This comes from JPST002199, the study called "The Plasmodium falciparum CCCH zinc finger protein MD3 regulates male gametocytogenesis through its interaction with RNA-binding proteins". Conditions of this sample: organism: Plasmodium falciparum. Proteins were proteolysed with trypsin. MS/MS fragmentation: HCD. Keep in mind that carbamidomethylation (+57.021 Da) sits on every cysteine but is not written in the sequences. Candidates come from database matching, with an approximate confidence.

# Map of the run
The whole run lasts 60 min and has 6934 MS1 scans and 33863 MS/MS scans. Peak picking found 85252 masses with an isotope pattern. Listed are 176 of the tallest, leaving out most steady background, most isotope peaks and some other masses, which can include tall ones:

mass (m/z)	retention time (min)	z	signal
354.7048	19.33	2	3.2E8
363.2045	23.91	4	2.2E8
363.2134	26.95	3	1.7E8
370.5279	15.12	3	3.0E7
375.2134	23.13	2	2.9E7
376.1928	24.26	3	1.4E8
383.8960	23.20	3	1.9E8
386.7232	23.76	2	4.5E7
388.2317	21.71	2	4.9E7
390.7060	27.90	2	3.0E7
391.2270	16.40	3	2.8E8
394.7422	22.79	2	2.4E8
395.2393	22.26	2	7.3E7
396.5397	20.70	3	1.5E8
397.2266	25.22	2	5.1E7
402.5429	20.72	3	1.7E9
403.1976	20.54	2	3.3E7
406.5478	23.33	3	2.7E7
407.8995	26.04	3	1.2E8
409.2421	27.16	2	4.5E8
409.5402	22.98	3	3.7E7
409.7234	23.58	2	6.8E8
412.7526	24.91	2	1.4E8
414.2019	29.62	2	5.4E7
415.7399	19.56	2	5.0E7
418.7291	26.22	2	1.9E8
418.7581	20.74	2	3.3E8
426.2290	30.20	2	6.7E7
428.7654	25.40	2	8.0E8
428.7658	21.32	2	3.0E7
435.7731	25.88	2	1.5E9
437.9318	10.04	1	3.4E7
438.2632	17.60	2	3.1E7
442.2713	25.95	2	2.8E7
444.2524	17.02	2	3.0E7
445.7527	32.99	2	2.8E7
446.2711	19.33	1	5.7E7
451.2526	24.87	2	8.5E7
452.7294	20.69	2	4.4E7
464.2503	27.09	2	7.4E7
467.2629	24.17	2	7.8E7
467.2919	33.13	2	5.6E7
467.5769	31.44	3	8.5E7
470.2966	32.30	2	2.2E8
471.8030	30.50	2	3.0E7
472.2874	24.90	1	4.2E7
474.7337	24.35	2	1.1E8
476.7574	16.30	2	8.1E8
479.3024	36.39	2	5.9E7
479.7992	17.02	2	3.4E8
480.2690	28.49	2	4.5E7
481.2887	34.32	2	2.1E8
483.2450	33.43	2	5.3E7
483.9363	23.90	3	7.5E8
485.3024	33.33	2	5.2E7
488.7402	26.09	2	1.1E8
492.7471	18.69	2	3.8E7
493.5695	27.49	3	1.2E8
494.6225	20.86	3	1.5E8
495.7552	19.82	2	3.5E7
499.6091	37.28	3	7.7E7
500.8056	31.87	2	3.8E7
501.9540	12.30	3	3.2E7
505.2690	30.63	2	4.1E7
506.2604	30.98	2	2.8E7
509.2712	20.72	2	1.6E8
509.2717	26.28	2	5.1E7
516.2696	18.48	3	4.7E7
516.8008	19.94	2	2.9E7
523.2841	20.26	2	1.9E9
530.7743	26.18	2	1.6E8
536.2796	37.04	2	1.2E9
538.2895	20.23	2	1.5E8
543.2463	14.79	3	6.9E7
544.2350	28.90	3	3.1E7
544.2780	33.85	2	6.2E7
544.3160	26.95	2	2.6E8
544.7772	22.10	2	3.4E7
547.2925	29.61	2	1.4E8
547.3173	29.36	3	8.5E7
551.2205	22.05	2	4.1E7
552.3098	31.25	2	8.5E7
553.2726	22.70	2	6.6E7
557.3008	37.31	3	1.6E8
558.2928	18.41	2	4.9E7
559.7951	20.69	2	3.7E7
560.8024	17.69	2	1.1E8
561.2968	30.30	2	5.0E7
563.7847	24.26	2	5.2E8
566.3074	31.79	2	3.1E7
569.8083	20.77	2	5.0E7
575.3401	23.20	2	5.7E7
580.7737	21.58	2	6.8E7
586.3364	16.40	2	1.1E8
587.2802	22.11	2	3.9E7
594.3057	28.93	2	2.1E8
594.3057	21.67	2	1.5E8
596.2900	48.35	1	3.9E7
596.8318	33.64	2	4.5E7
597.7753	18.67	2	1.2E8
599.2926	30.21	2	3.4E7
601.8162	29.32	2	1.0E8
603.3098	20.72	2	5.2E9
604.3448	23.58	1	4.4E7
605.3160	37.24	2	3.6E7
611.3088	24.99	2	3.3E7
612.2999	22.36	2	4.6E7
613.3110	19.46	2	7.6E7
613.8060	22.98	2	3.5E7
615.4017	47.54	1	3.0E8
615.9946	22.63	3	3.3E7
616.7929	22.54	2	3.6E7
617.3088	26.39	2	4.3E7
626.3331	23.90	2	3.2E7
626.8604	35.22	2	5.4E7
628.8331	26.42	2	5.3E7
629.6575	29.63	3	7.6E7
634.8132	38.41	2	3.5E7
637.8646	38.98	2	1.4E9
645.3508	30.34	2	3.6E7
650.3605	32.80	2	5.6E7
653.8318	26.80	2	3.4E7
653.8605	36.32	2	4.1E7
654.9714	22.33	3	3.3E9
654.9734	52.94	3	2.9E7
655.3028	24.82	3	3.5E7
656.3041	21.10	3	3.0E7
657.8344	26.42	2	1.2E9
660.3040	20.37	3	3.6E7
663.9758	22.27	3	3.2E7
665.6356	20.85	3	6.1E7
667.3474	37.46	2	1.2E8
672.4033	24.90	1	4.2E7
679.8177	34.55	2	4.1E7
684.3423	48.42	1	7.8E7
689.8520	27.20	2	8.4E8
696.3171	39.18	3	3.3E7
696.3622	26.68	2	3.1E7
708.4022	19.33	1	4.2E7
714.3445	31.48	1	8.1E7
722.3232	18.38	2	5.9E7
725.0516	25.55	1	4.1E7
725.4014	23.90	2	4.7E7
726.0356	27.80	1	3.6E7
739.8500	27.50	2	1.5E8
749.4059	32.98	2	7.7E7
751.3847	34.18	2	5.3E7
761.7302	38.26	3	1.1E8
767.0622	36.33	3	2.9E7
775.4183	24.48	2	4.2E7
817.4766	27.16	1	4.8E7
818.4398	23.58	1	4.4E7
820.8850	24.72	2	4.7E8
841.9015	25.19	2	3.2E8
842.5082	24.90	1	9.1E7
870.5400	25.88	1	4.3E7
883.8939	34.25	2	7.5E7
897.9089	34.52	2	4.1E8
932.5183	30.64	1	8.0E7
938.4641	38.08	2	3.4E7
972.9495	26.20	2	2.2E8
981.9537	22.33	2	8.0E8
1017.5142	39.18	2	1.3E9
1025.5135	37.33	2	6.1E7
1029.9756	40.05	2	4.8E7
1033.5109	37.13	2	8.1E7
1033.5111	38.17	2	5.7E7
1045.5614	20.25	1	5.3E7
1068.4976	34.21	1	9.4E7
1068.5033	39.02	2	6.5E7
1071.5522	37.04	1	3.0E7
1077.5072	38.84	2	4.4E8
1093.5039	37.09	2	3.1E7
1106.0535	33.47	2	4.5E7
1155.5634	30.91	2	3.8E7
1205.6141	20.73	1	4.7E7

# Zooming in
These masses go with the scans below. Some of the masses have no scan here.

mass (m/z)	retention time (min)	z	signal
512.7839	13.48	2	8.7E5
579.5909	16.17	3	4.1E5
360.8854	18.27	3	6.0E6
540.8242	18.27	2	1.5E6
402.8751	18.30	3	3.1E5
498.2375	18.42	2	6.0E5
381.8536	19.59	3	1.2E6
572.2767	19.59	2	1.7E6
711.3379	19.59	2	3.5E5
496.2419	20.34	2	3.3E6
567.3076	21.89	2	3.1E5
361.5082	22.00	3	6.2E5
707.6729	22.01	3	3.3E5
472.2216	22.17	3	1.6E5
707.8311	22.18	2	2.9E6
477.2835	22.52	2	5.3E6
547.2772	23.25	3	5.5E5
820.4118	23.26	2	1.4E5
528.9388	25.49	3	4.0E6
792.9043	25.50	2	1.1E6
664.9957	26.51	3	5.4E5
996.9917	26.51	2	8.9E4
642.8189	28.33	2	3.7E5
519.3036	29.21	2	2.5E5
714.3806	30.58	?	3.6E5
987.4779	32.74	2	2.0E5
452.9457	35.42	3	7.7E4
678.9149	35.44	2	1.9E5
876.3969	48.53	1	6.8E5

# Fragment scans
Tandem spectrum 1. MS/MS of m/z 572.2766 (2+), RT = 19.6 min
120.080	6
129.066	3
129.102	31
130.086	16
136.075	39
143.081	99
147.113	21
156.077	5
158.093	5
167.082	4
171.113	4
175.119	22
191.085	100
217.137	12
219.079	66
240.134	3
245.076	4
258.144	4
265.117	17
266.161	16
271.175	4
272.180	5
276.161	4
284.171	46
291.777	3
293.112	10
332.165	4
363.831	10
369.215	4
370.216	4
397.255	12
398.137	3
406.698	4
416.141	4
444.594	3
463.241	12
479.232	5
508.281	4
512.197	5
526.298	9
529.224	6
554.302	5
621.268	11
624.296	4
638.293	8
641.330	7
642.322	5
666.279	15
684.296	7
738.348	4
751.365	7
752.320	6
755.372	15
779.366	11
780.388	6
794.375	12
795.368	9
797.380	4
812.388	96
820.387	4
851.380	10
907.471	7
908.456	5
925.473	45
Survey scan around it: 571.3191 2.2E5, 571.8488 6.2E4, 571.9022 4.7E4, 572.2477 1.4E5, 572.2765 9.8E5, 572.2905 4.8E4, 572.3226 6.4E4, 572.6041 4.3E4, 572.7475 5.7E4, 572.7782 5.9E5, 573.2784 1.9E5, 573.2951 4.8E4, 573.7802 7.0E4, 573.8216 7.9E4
Candidate: SMIGNDELHK
Estimated probability: 99%
Peak labels: 191.085 -> a2 | 812.388 -> y7 | 219.079 -> b2 | 284.171 -> y2 | 925.473 -> y8 | 129.102 -> y1-H2O | 147.113 -> y1 | 130.086 -> y1-NH3 | 266.161 -> y2-H2O | 755.372 -> y6 | 397.255 -> y3 | 463.241 -> y8 2+ | 794.375 -> y7-H2O | 526.298 -> y4 | 795.368 -> y7-NH3 | 641.330 -> y5 | 416.141 -> internal GNDE | 332.165 -> b3 | 171.113 -> internal IG | 624.296 -> y5-NH3 | 406.698 -> y7 2+ | 245.076 -> internal DE | 738.348 -> y6-NH3

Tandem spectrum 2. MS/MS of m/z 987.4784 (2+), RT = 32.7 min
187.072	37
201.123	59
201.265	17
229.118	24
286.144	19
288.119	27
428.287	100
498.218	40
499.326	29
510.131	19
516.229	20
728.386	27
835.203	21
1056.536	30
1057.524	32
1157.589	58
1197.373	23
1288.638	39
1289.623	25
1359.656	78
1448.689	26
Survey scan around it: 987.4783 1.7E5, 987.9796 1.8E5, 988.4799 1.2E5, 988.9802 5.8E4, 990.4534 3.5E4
Candidate: DLGETVAMTGDGVNDAPALK
Estimated probability: 99%
Peak labels: 428.287 -> y4 | 1359.656 -> y14 | 201.123 -> a2 | 1157.589 -> y12 | 498.218 -> b5-H2O | 1288.638 -> y13 | 187.072 -> internal GE | 1056.536 -> y11 | 499.326 -> y5 | 288.119 -> internal GET | 728.386 -> y7 | 229.118 -> b2 | 516.229 -> b5 | 286.144 -> b3

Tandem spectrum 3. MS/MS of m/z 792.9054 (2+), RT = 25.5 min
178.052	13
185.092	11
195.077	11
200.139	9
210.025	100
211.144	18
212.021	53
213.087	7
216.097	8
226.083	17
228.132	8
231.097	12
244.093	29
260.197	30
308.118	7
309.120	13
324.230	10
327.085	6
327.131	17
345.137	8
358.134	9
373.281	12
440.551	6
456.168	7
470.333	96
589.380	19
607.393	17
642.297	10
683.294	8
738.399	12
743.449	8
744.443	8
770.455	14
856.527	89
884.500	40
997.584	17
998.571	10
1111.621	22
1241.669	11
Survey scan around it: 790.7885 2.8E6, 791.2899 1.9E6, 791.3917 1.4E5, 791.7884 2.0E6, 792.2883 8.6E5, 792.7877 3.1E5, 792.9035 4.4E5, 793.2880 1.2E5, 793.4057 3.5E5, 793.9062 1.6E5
Candidate: ETNENINYHPLIK
Estimated probability: 99%
Peak labels: 470.333 -> y4 | 884.500 -> y7 | 260.197 -> y2 | 1111.621 -> y9 | 327.131 -> b3-H2O | 997.584 -> y8 | 607.393 -> y5 | 770.455 -> y6 | 373.281 -> y3 | 231.097 -> b2 | 324.230 -> internal PLI | 358.134 -> internal NEN | 683.294 -> b6-H2O | 345.137 -> b3 | 456.168 -> b4-H2O | 213.087 -> b2-H2O

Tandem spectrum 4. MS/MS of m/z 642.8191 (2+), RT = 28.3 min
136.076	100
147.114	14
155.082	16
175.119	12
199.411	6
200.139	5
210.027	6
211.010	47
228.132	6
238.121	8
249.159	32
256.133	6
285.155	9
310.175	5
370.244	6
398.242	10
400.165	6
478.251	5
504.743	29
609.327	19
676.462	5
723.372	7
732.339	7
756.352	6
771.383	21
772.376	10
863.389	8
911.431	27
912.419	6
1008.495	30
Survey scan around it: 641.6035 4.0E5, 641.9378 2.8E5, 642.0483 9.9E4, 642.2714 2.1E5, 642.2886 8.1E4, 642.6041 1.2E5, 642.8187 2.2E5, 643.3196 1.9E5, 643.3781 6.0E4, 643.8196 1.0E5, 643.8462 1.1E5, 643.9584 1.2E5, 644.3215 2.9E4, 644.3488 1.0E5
Candidate: YLPGMNPTTYK
Estimated probability: 99%
Peak labels: 136.076 -> imm. Y | 249.159 -> a2 | 1008.495 -> y9 | 504.743 -> y9 2+ | 911.431 -> y8 | 609.327 -> y5 | 155.082 -> internal PG | 147.114 -> y1 | 723.372 -> y6 | 400.165 -> internal PGMN | 756.352 -> b7-NH3 | 310.175 -> y2

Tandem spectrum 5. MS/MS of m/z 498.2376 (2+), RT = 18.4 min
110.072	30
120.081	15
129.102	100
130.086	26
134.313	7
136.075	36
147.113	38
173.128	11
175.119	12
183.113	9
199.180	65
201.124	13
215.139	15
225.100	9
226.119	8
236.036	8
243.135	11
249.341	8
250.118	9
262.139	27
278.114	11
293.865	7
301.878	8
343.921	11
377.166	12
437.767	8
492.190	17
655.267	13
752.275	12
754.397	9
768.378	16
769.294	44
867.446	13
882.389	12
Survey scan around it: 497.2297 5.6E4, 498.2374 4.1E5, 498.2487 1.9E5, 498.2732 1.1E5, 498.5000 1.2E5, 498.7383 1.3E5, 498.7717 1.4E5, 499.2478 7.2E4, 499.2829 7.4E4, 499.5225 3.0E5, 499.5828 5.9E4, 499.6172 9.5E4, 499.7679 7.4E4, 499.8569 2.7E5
Candidate: IINYDDDK
Estimated probability: 99%
Peak labels: 129.102 -> y1-H2O | 199.180 -> a2 | 769.294 -> y6 | 147.113 -> y1 | 136.075 -> imm. Y | 262.139 -> y2 | 130.086 -> y1-NH3 | 492.190 -> y4 | 655.267 -> y5 | 377.166 -> y3 | 882.389 -> y7 | 752.275 -> y6-NH3 | 278.114 -> internal NY | 250.118 -> internal NY-CO

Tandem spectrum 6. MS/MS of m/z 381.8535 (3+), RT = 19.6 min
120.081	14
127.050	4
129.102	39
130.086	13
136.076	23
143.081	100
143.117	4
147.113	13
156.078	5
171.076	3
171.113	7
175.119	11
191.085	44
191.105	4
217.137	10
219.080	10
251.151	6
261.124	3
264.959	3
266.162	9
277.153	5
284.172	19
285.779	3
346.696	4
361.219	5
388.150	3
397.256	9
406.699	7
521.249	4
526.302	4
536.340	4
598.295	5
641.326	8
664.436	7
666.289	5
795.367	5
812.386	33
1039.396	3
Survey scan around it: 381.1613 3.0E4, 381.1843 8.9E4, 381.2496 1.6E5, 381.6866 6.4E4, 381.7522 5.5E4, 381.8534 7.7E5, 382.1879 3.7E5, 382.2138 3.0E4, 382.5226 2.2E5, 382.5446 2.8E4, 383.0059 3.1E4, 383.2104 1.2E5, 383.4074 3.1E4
The same neutral mass as scan 1, in a different charge state and at about the same time. Recurring here: scan 1's b2, y1, y2, y3, y4, y5, y7 and y7 2+.
Candidate: SMIGNDELHK
Estimated probability: 99%
Peak labels: 191.085 -> a2 | 129.102 -> y1-H2O | 812.386 -> y7 | 284.172 -> y2 | 147.113 -> y1 | 130.086 -> y1-NH3 | 219.080 -> b2 | 397.256 -> y3 | 266.162 -> y2-H2O | 641.326 -> y5 | 406.699 -> y7 2+ | 795.367 -> y7-NH3 | 526.302 -> y4

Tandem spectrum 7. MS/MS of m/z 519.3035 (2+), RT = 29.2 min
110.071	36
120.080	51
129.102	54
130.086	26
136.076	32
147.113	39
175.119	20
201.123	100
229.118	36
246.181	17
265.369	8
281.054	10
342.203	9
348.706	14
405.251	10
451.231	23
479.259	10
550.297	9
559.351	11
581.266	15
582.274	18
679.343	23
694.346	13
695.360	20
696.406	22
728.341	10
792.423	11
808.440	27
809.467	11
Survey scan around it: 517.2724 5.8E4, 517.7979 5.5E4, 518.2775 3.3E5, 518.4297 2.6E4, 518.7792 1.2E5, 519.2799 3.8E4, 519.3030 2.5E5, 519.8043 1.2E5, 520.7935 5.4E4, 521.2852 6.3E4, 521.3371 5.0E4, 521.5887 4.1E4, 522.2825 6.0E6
Candidate: DLIHEAIVK
Estimated probability: 99%
Peak labels: 201.123 -> a2 | 129.102 -> y1-H2O | 147.113 -> y1 | 229.118 -> b2 | 110.071 -> imm. H | 130.086 -> y1-NH3 | 679.343 -> b6 | 451.231 -> internal IHEA | 696.406 -> y6 | 246.181 -> y2 | 348.706 -> y6 2+ | 559.351 -> y5 | 792.423 -> b7 | 479.259 -> b4 | 405.251 -> y7 2+ | 342.203 -> b3

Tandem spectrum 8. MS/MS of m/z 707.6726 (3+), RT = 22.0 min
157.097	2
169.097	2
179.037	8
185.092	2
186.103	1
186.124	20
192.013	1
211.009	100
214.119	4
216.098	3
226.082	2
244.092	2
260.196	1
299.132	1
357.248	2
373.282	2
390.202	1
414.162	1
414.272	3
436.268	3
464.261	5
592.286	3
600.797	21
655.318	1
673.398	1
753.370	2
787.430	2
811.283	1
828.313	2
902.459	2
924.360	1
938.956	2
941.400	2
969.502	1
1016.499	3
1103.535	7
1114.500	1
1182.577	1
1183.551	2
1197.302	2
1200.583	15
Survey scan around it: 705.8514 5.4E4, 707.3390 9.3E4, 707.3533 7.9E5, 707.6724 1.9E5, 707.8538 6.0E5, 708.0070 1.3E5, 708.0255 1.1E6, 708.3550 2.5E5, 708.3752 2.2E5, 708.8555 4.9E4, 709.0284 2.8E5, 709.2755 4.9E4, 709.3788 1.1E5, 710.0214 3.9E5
Candidate: NEGSNINGEHVSEHILNEK as its M+1 isotope
Estimated probability: 60%
Peak labels: 216.098 -> a2 | 244.092 -> b2 | 226.082 -> b2-H2O | 938.956 -> y17 2+ | 753.370 -> y13 2+ | 390.202 -> y3 | 969.502 -> y8

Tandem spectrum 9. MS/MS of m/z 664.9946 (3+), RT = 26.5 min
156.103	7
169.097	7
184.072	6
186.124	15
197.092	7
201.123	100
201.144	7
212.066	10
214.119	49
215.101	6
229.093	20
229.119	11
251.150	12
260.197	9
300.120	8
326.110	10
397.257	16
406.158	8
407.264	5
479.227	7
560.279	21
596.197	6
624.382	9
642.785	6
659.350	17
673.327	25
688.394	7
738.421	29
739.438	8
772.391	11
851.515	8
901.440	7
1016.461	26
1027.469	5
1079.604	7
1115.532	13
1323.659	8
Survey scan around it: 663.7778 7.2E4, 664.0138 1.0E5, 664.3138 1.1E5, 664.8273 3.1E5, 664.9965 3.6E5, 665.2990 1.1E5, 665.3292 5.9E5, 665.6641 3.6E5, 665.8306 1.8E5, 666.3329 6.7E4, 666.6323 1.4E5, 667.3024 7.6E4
Candidate: DINNNVDENNINNIHLK
Estimated probability: 99%
Peak labels: 201.123 -> a2 | 738.421 -> y6 | 397.257 -> y3 | 229.119 -> b2 | 260.197 -> y2 | 624.382 -> y5 | 851.515 -> y7 | 1323.659 -> y11 | 1079.604 -> y9

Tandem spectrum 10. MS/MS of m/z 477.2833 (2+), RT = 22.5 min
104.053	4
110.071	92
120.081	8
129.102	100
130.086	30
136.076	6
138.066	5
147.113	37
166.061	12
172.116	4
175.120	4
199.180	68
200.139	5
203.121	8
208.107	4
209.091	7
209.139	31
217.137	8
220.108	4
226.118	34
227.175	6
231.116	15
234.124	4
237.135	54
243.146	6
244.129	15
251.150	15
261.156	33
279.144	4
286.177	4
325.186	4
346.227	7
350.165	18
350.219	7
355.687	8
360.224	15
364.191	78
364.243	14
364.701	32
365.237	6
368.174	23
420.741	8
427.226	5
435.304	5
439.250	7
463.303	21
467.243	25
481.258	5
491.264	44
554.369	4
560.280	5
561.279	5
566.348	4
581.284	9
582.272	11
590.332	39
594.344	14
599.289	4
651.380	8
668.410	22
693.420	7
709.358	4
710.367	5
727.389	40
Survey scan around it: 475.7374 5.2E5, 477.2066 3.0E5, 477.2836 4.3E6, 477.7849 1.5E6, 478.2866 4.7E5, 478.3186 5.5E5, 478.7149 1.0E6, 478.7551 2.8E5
Candidate: LIHVMVNK
Estimated probability: 99%
Peak labels: 129.102 -> y1-H2O | 110.071 -> imm. H | 199.180 -> a2 | 237.135 -> internal HV | 491.264 -> y4 | 727.389 -> y6 | 590.332 -> y5 | 147.113 -> y1 | 261.156 -> y2 | 209.139 -> internal HV-CO | 130.086 -> y1-NH3 | 467.243 -> internal HVMV | 368.174 -> internal HVM | 463.303 -> b4 | 360.224 -> y3 | 231.116 -> internal VM | 244.129 -> y2-NH3 | 251.150 -> internal IH | 594.344 -> b5 | 420.741 -> y7 2+ | 355.687 -> y6-NH3 2+ | 203.121 -> internal VM-CO | 346.227 -> b3-H2O | 350.219 -> internal IHV | 227.175 -> b2 | 243.146 -> y2-H2O | 481.258 -> internal IHVM | 710.367 -> y6-NH3 | 104.053 -> imm. M | 566.348 -> a5

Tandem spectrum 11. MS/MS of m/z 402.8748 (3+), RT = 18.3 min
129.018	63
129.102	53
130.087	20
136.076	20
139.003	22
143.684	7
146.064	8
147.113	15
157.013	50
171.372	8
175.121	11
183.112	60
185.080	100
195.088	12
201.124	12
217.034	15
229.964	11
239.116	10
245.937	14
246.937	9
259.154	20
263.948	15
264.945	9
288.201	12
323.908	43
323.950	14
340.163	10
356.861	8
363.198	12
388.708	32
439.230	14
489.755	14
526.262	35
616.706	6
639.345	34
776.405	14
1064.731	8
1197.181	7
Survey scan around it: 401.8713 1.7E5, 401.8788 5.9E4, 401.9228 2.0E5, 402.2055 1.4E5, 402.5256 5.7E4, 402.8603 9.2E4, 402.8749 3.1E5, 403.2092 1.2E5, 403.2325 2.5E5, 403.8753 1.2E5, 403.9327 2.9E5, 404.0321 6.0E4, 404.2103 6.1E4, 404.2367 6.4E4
Candidate: EVTTHIYSTR
Estimated probability: 99%
Peak labels: 526.262 -> y4 | 639.345 -> y5 | 388.708 -> y6 2+ | 136.076 -> imm. Y | 439.230 -> y7 2+ | 489.755 -> y8 2+ | 776.405 -> y6 | 201.124 -> a2 | 363.198 -> y3 | 175.121 -> y1 | 340.163 -> internal TTH

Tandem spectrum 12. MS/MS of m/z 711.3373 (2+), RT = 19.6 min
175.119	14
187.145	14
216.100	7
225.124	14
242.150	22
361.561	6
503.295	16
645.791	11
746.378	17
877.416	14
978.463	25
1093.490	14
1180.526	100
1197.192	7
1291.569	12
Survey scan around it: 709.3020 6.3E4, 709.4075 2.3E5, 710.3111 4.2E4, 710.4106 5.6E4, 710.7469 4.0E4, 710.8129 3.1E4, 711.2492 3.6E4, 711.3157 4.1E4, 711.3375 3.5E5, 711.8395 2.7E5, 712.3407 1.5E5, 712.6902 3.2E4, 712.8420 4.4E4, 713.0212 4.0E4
Candidate: IQSDTMNESIQR
Estimated probability: 99%
Peak labels: 1180.526 -> y10 | 978.463 -> y8 | 242.150 -> b2 | 746.378 -> y6 | 503.295 -> y4 | 175.119 -> y1 | 1093.490 -> y9 | 877.416 -> y7 | 225.124 -> b2-NH3 | 1291.569 -> y11-NH3 | 645.791 -> y11-H2O 2+ | 216.100 -> internal QS

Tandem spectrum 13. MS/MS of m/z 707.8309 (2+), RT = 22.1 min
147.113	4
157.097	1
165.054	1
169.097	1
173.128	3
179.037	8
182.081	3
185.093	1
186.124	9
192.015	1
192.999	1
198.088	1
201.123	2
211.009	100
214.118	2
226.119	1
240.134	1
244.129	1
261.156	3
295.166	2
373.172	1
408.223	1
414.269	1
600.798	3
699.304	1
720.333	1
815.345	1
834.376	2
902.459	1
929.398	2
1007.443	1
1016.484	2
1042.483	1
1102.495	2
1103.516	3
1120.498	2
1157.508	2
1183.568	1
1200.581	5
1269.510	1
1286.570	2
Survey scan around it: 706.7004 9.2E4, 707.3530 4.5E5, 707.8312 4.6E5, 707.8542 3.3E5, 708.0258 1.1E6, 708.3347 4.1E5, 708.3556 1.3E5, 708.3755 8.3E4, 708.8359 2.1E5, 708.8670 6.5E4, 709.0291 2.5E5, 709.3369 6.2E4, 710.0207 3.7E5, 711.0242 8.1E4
Candidate: KEDINYEDFNK
Estimated probability: 90%
Peak labels: 147.113 -> y1 | 261.156 -> y2 | 929.398 -> y7 | 1286.570 -> y10 | 1157.508 -> y9 | 1042.483 -> y8 | 815.345 -> y6 | 373.172 -> b3 | 1007.443 -> b8 | 408.223 -> y3 | 240.134 -> b2-H2O | 699.304 -> prec-NH3 2+ | 1269.510 -> y10-NH3 | 244.129 -> y2-NH3

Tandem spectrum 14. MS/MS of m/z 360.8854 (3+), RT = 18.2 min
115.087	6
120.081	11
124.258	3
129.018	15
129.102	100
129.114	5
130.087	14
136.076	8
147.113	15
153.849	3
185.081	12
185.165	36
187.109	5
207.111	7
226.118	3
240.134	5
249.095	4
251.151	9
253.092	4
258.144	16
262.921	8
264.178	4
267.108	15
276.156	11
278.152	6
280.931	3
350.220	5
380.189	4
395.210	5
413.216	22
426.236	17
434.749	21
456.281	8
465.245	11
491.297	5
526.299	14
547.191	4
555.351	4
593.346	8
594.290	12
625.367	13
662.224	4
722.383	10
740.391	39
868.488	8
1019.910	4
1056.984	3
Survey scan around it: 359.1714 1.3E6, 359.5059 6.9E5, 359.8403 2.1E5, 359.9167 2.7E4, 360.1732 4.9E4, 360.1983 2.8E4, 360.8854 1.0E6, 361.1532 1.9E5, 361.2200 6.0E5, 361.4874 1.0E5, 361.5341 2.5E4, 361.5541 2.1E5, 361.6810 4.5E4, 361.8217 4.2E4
Candidate: VIKDVLHEK
Estimated probability: 99%
Peak labels: 129.102 -> y1-H2O | 740.391 -> y6 | 185.165 -> a2 | 413.216 -> y3 | 434.749 -> y7 2+ | 426.236 -> y7-NH3 2+ | 258.144 -> y2-H2O | 267.108 -> internal HE | 147.113 -> y1 | 130.087 -> y1-NH3 | 526.299 -> y4 | 625.367 -> y5 | 276.156 -> y2 | 465.245 -> internal DVLH | 722.383 -> y6-H2O | 251.151 -> internal LH | 456.281 -> b4 | 868.488 -> y7 | 207.111 -> y3 2+ | 350.220 -> internal VLH | 555.351 -> b5

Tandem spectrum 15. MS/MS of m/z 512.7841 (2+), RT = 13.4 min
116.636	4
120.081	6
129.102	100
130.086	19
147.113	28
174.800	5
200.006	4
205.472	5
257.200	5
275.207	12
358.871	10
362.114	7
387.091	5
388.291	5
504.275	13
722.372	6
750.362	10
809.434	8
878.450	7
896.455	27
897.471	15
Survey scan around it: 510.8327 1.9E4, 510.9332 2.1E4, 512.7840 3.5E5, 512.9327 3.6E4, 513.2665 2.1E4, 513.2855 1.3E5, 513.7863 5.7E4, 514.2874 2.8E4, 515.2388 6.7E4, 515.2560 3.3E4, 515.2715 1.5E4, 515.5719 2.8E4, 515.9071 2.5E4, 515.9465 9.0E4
Candidate: KSNCFIKK
Estimated probability: 90%
Peak labels: 129.102 -> y1-H2O | 147.113 -> y1 | 896.455 -> y7 | 130.086 -> y1-NH3 | 504.275 -> prec-NH3 2+ | 275.207 -> y2 | 750.362 -> b6 | 809.434 -> y6 | 878.450 -> b7 | 362.114 -> internal SNC | 120.081 -> imm. F | 388.291 -> y3

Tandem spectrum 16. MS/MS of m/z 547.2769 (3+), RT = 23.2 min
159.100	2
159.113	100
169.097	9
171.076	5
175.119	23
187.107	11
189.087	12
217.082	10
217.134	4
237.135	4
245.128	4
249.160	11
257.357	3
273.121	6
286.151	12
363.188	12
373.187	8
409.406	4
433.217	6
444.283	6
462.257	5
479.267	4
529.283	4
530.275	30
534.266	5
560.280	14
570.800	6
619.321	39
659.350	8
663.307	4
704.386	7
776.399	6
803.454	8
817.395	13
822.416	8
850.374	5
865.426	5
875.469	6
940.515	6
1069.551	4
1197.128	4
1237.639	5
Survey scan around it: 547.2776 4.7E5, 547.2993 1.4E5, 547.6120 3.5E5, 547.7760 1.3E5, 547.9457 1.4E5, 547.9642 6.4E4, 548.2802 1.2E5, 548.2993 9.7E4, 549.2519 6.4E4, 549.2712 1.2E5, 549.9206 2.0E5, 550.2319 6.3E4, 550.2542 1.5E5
Candidate: SVSEPAEHVEIVSEK
Estimated probability: 99%
Peak labels: 159.113 -> a2 | 619.321 -> y11 2+ | 189.087 -> internal SE-CO | 363.188 -> y3 | 187.107 -> b2 | 217.082 -> internal SE | 169.097 -> b2-H2O | 803.454 -> y7 | 704.386 -> y6 | 940.515 -> y8 | 570.800 -> y10 2+ | 1237.639 -> y11 | 534.266 -> internal PAEHV | 462.257 -> y4 | 663.307 -> internal PAEHVE | 237.135 -> internal HV | 1069.551 -> y9

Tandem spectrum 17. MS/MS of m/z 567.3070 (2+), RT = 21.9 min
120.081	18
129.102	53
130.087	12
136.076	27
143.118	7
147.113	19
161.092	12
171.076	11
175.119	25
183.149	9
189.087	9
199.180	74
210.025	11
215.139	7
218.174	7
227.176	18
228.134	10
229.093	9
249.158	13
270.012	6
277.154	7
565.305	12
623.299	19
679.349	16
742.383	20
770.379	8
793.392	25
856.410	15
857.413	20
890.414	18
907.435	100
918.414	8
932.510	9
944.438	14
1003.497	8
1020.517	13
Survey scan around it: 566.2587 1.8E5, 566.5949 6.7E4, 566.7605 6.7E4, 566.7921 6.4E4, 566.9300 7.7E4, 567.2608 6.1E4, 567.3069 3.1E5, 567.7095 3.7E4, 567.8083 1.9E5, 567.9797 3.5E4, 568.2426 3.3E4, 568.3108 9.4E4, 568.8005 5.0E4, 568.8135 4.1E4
Candidate: IINNNYNIR
Estimated probability: 99%
Peak labels: 907.435 -> y7 | 199.180 -> a2 | 136.076 -> imm. Y | 175.119 -> y1 | 793.392 -> y6 | 890.414 -> y7-NH3 | 227.176 -> b2 | 679.349 -> y5 | 1020.517 -> y8 | 565.305 -> y4 | 228.134 -> internal IN | 229.093 -> internal NN | 1003.497 -> y8-NH3

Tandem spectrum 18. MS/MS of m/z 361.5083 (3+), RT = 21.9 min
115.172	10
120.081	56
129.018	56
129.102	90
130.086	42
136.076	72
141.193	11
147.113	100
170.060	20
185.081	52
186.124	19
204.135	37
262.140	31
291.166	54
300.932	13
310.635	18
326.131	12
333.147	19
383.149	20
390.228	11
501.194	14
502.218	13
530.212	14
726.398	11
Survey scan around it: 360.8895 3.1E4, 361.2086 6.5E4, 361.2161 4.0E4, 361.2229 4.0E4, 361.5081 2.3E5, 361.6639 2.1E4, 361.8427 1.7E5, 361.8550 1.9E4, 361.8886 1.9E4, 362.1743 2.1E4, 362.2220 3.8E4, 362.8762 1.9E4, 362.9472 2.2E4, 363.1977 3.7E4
Candidate: GMHGFYVSGK
Estimated probability: 99%
Peak labels: 147.113 -> y1 | 129.102 -> y1-H2O | 136.076 -> imm. Y | 120.081 -> imm. F | 291.166 -> y3 | 130.086 -> y1-NH3 | 204.135 -> y2 | 383.149 -> b4 | 186.124 -> y2-H2O | 530.212 -> b5 | 326.131 -> b3 | 390.228 -> y4

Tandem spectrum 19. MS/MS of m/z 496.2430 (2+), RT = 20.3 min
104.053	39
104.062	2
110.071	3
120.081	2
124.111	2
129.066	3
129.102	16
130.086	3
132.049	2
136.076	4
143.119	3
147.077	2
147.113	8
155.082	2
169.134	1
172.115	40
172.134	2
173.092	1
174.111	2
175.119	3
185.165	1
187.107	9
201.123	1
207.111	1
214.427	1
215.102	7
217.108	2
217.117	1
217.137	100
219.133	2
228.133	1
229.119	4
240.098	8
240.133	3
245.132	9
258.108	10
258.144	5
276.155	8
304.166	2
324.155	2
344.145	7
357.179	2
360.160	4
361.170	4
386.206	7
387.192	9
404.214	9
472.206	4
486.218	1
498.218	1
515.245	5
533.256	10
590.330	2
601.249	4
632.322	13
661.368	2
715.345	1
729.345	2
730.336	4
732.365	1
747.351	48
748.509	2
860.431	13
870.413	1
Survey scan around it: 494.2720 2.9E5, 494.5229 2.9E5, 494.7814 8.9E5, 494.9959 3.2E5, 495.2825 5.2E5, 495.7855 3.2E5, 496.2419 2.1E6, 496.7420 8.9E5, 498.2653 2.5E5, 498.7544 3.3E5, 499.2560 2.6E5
Candidate: MIDVEQEK
Estimated probability: 99%
Peak labels: 217.137 -> a2 | 747.351 -> y6 | 104.053 -> imm. M | 129.102 -> y1-H2O | 860.431 -> y7 | 632.322 -> y5 | 533.256 -> y4 | 258.108 -> internal EQ | 245.132 -> b2 | 404.214 -> y3 | 187.107 -> internal DV-CO | 240.098 -> internal EQ-H2O | 276.155 -> y2 | 147.113 -> y1 | 386.206 -> y3-H2O | 215.102 -> internal DV | 344.145 -> internal DVE | 258.144 -> y2-H2O | 515.245 -> y4-H2O | 472.206 -> internal DVEQ | 360.160 -> b3 | 229.119 -> internal ID | 130.086 -> y1-NH3 | 357.179 -> internal VEQ | 729.345 -> y6-H2O | 201.123 -> internal ID-CO | 486.218 -> internal VEQE

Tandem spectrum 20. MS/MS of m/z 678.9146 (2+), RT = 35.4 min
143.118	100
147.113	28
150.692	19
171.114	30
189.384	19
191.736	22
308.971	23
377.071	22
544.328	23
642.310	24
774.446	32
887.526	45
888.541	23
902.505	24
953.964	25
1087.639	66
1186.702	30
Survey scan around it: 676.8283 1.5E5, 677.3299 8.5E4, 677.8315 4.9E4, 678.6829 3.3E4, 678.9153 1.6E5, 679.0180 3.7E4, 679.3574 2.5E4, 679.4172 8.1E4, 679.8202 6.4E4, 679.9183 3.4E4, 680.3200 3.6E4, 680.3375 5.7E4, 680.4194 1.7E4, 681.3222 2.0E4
Candidate: GIVSLLNLGNKTK
Estimated probability: 90%
Peak labels: 143.118 -> a2 | 1087.639 -> y10 | 887.526 -> y8 | 774.446 -> y7 | 171.114 -> b2 | 1186.702 -> y11 | 147.113 -> y1 | 544.328 -> y10 2+

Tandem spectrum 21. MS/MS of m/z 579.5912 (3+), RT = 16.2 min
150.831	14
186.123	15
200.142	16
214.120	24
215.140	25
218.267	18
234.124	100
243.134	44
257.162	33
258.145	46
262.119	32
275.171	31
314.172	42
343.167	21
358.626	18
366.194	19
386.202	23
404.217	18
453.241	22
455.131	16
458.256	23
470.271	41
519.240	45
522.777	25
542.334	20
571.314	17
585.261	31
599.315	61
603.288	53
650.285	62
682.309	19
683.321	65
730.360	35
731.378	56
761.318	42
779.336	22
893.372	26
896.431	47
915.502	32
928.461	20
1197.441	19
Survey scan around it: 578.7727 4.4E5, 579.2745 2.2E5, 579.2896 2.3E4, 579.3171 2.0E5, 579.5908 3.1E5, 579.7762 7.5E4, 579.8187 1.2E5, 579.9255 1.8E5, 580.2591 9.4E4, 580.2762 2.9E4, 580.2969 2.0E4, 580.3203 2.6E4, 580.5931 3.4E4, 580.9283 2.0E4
Candidate: KQNVEMNDQMDEQK
Estimated probability: 99%
Peak labels: 650.285 -> y5 | 599.315 -> b5 | 258.145 -> y2-NH3 | 519.240 -> y4 | 761.318 -> y6-NH3 | 470.271 -> b4 | 730.360 -> b6 | 257.162 -> b2 | 275.171 -> y2 | 893.372 -> y7 | 386.202 -> y3-H2O | 453.241 -> b4-NH3 | 404.217 -> y3
Probably mixed in: LEALKENGGAR/2 at m/z 579.32, with 243.134 -> b2 | 314.172 -> b3 | 603.288 -> y6 | 731.378 -> y7 | 915.502 -> y9

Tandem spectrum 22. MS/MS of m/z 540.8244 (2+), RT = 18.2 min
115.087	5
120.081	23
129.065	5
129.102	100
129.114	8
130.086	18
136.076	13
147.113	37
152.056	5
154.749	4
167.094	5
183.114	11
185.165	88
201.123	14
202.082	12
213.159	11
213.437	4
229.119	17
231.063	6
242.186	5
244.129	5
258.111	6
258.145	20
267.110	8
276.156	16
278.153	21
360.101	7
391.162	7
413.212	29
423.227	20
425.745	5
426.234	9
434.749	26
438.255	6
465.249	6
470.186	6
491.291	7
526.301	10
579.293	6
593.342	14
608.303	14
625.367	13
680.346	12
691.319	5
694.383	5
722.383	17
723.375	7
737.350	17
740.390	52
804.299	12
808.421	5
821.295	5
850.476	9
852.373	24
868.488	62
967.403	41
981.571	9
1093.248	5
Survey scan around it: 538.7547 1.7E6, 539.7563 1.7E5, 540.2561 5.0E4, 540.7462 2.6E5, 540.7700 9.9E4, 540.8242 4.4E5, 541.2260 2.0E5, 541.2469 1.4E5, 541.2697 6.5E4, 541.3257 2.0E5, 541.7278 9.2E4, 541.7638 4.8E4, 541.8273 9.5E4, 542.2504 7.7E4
Same neutral mass as scan 14, in a different charge state and at about the same time. The peaks in common include that scan's y1, y2, y3, y4, y5, y6, y7 and y7 2+.
Candidate: VIKDVLHEK
Estimated probability: 99%
Peak labels: 129.102 -> y1-H2O | 185.165 -> a2 | 868.488 -> y7 | 740.390 -> y6 | 147.113 -> y1 | 413.212 -> y3 | 434.749 -> y7 2+ | 258.145 -> y2-H2O | 130.086 -> y1-NH3 | 722.383 -> y6-H2O | 276.156 -> y2 | 625.367 -> y5 | 213.159 -> b2 | 526.301 -> y4 | 850.476 -> y7-H2O | 981.571 -> y8 | 426.234 -> y7-NH3 2+ | 267.110 -> internal HE | 723.375 -> y6-NH3 | 491.291 -> y8 2+ | 465.249 -> internal DVLH | 244.129 -> internal KD | 242.186 -> internal IK | 425.745 -> y7-H2O 2+
Probably mixed in: IDDEGQFEK/2 at m/z 540.75, with 229.119 -> b2 | 608.303 -> y5 | 737.350 -> y6 | 852.373 -> y7 | 967.403 -> y8

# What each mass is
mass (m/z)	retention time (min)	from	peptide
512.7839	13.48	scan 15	KSNCFIKK
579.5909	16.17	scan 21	KQNVEMNDQMDEQK
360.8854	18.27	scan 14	VIKDVLHEK
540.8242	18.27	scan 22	VIKDVLHEK
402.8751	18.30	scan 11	EVTTHIYSTR
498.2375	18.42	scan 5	IINYDDDK
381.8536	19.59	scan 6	SMIGNDELHK
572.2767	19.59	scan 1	SMIGNDELHK
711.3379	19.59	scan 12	IQSDTMNESIQR
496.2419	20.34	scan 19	MIDVEQEK
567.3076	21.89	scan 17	IINNNYNIR
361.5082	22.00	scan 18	GMHGFYVSGK
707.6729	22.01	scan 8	NEGSNINGEHVSEHILNEK as its M+1 isotope (uncertain)
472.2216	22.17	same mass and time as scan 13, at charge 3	KEDINYEDFNK
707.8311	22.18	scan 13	KEDINYEDFNK
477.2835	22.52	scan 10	LIHVMVNK
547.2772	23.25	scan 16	SVSEPAEHVEIVSEK
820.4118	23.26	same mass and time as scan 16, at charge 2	SVSEPAEHVEIVSEK
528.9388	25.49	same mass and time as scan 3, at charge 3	ETNENINYHPLIK
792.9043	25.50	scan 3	ETNENINYHPLIK
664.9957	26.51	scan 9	DINNNVDENNINNIHLK
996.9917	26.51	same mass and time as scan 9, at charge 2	DINNNVDENNINNIHLK
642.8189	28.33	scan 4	YLPGMNPTTYK
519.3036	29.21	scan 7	DLIHEAIVK
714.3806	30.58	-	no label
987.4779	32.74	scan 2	DLGETVAMTGDGVNDAPALK
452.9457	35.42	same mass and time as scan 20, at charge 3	GIVSLLNLGNKTK
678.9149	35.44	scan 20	GIVSLLNLGNKTK
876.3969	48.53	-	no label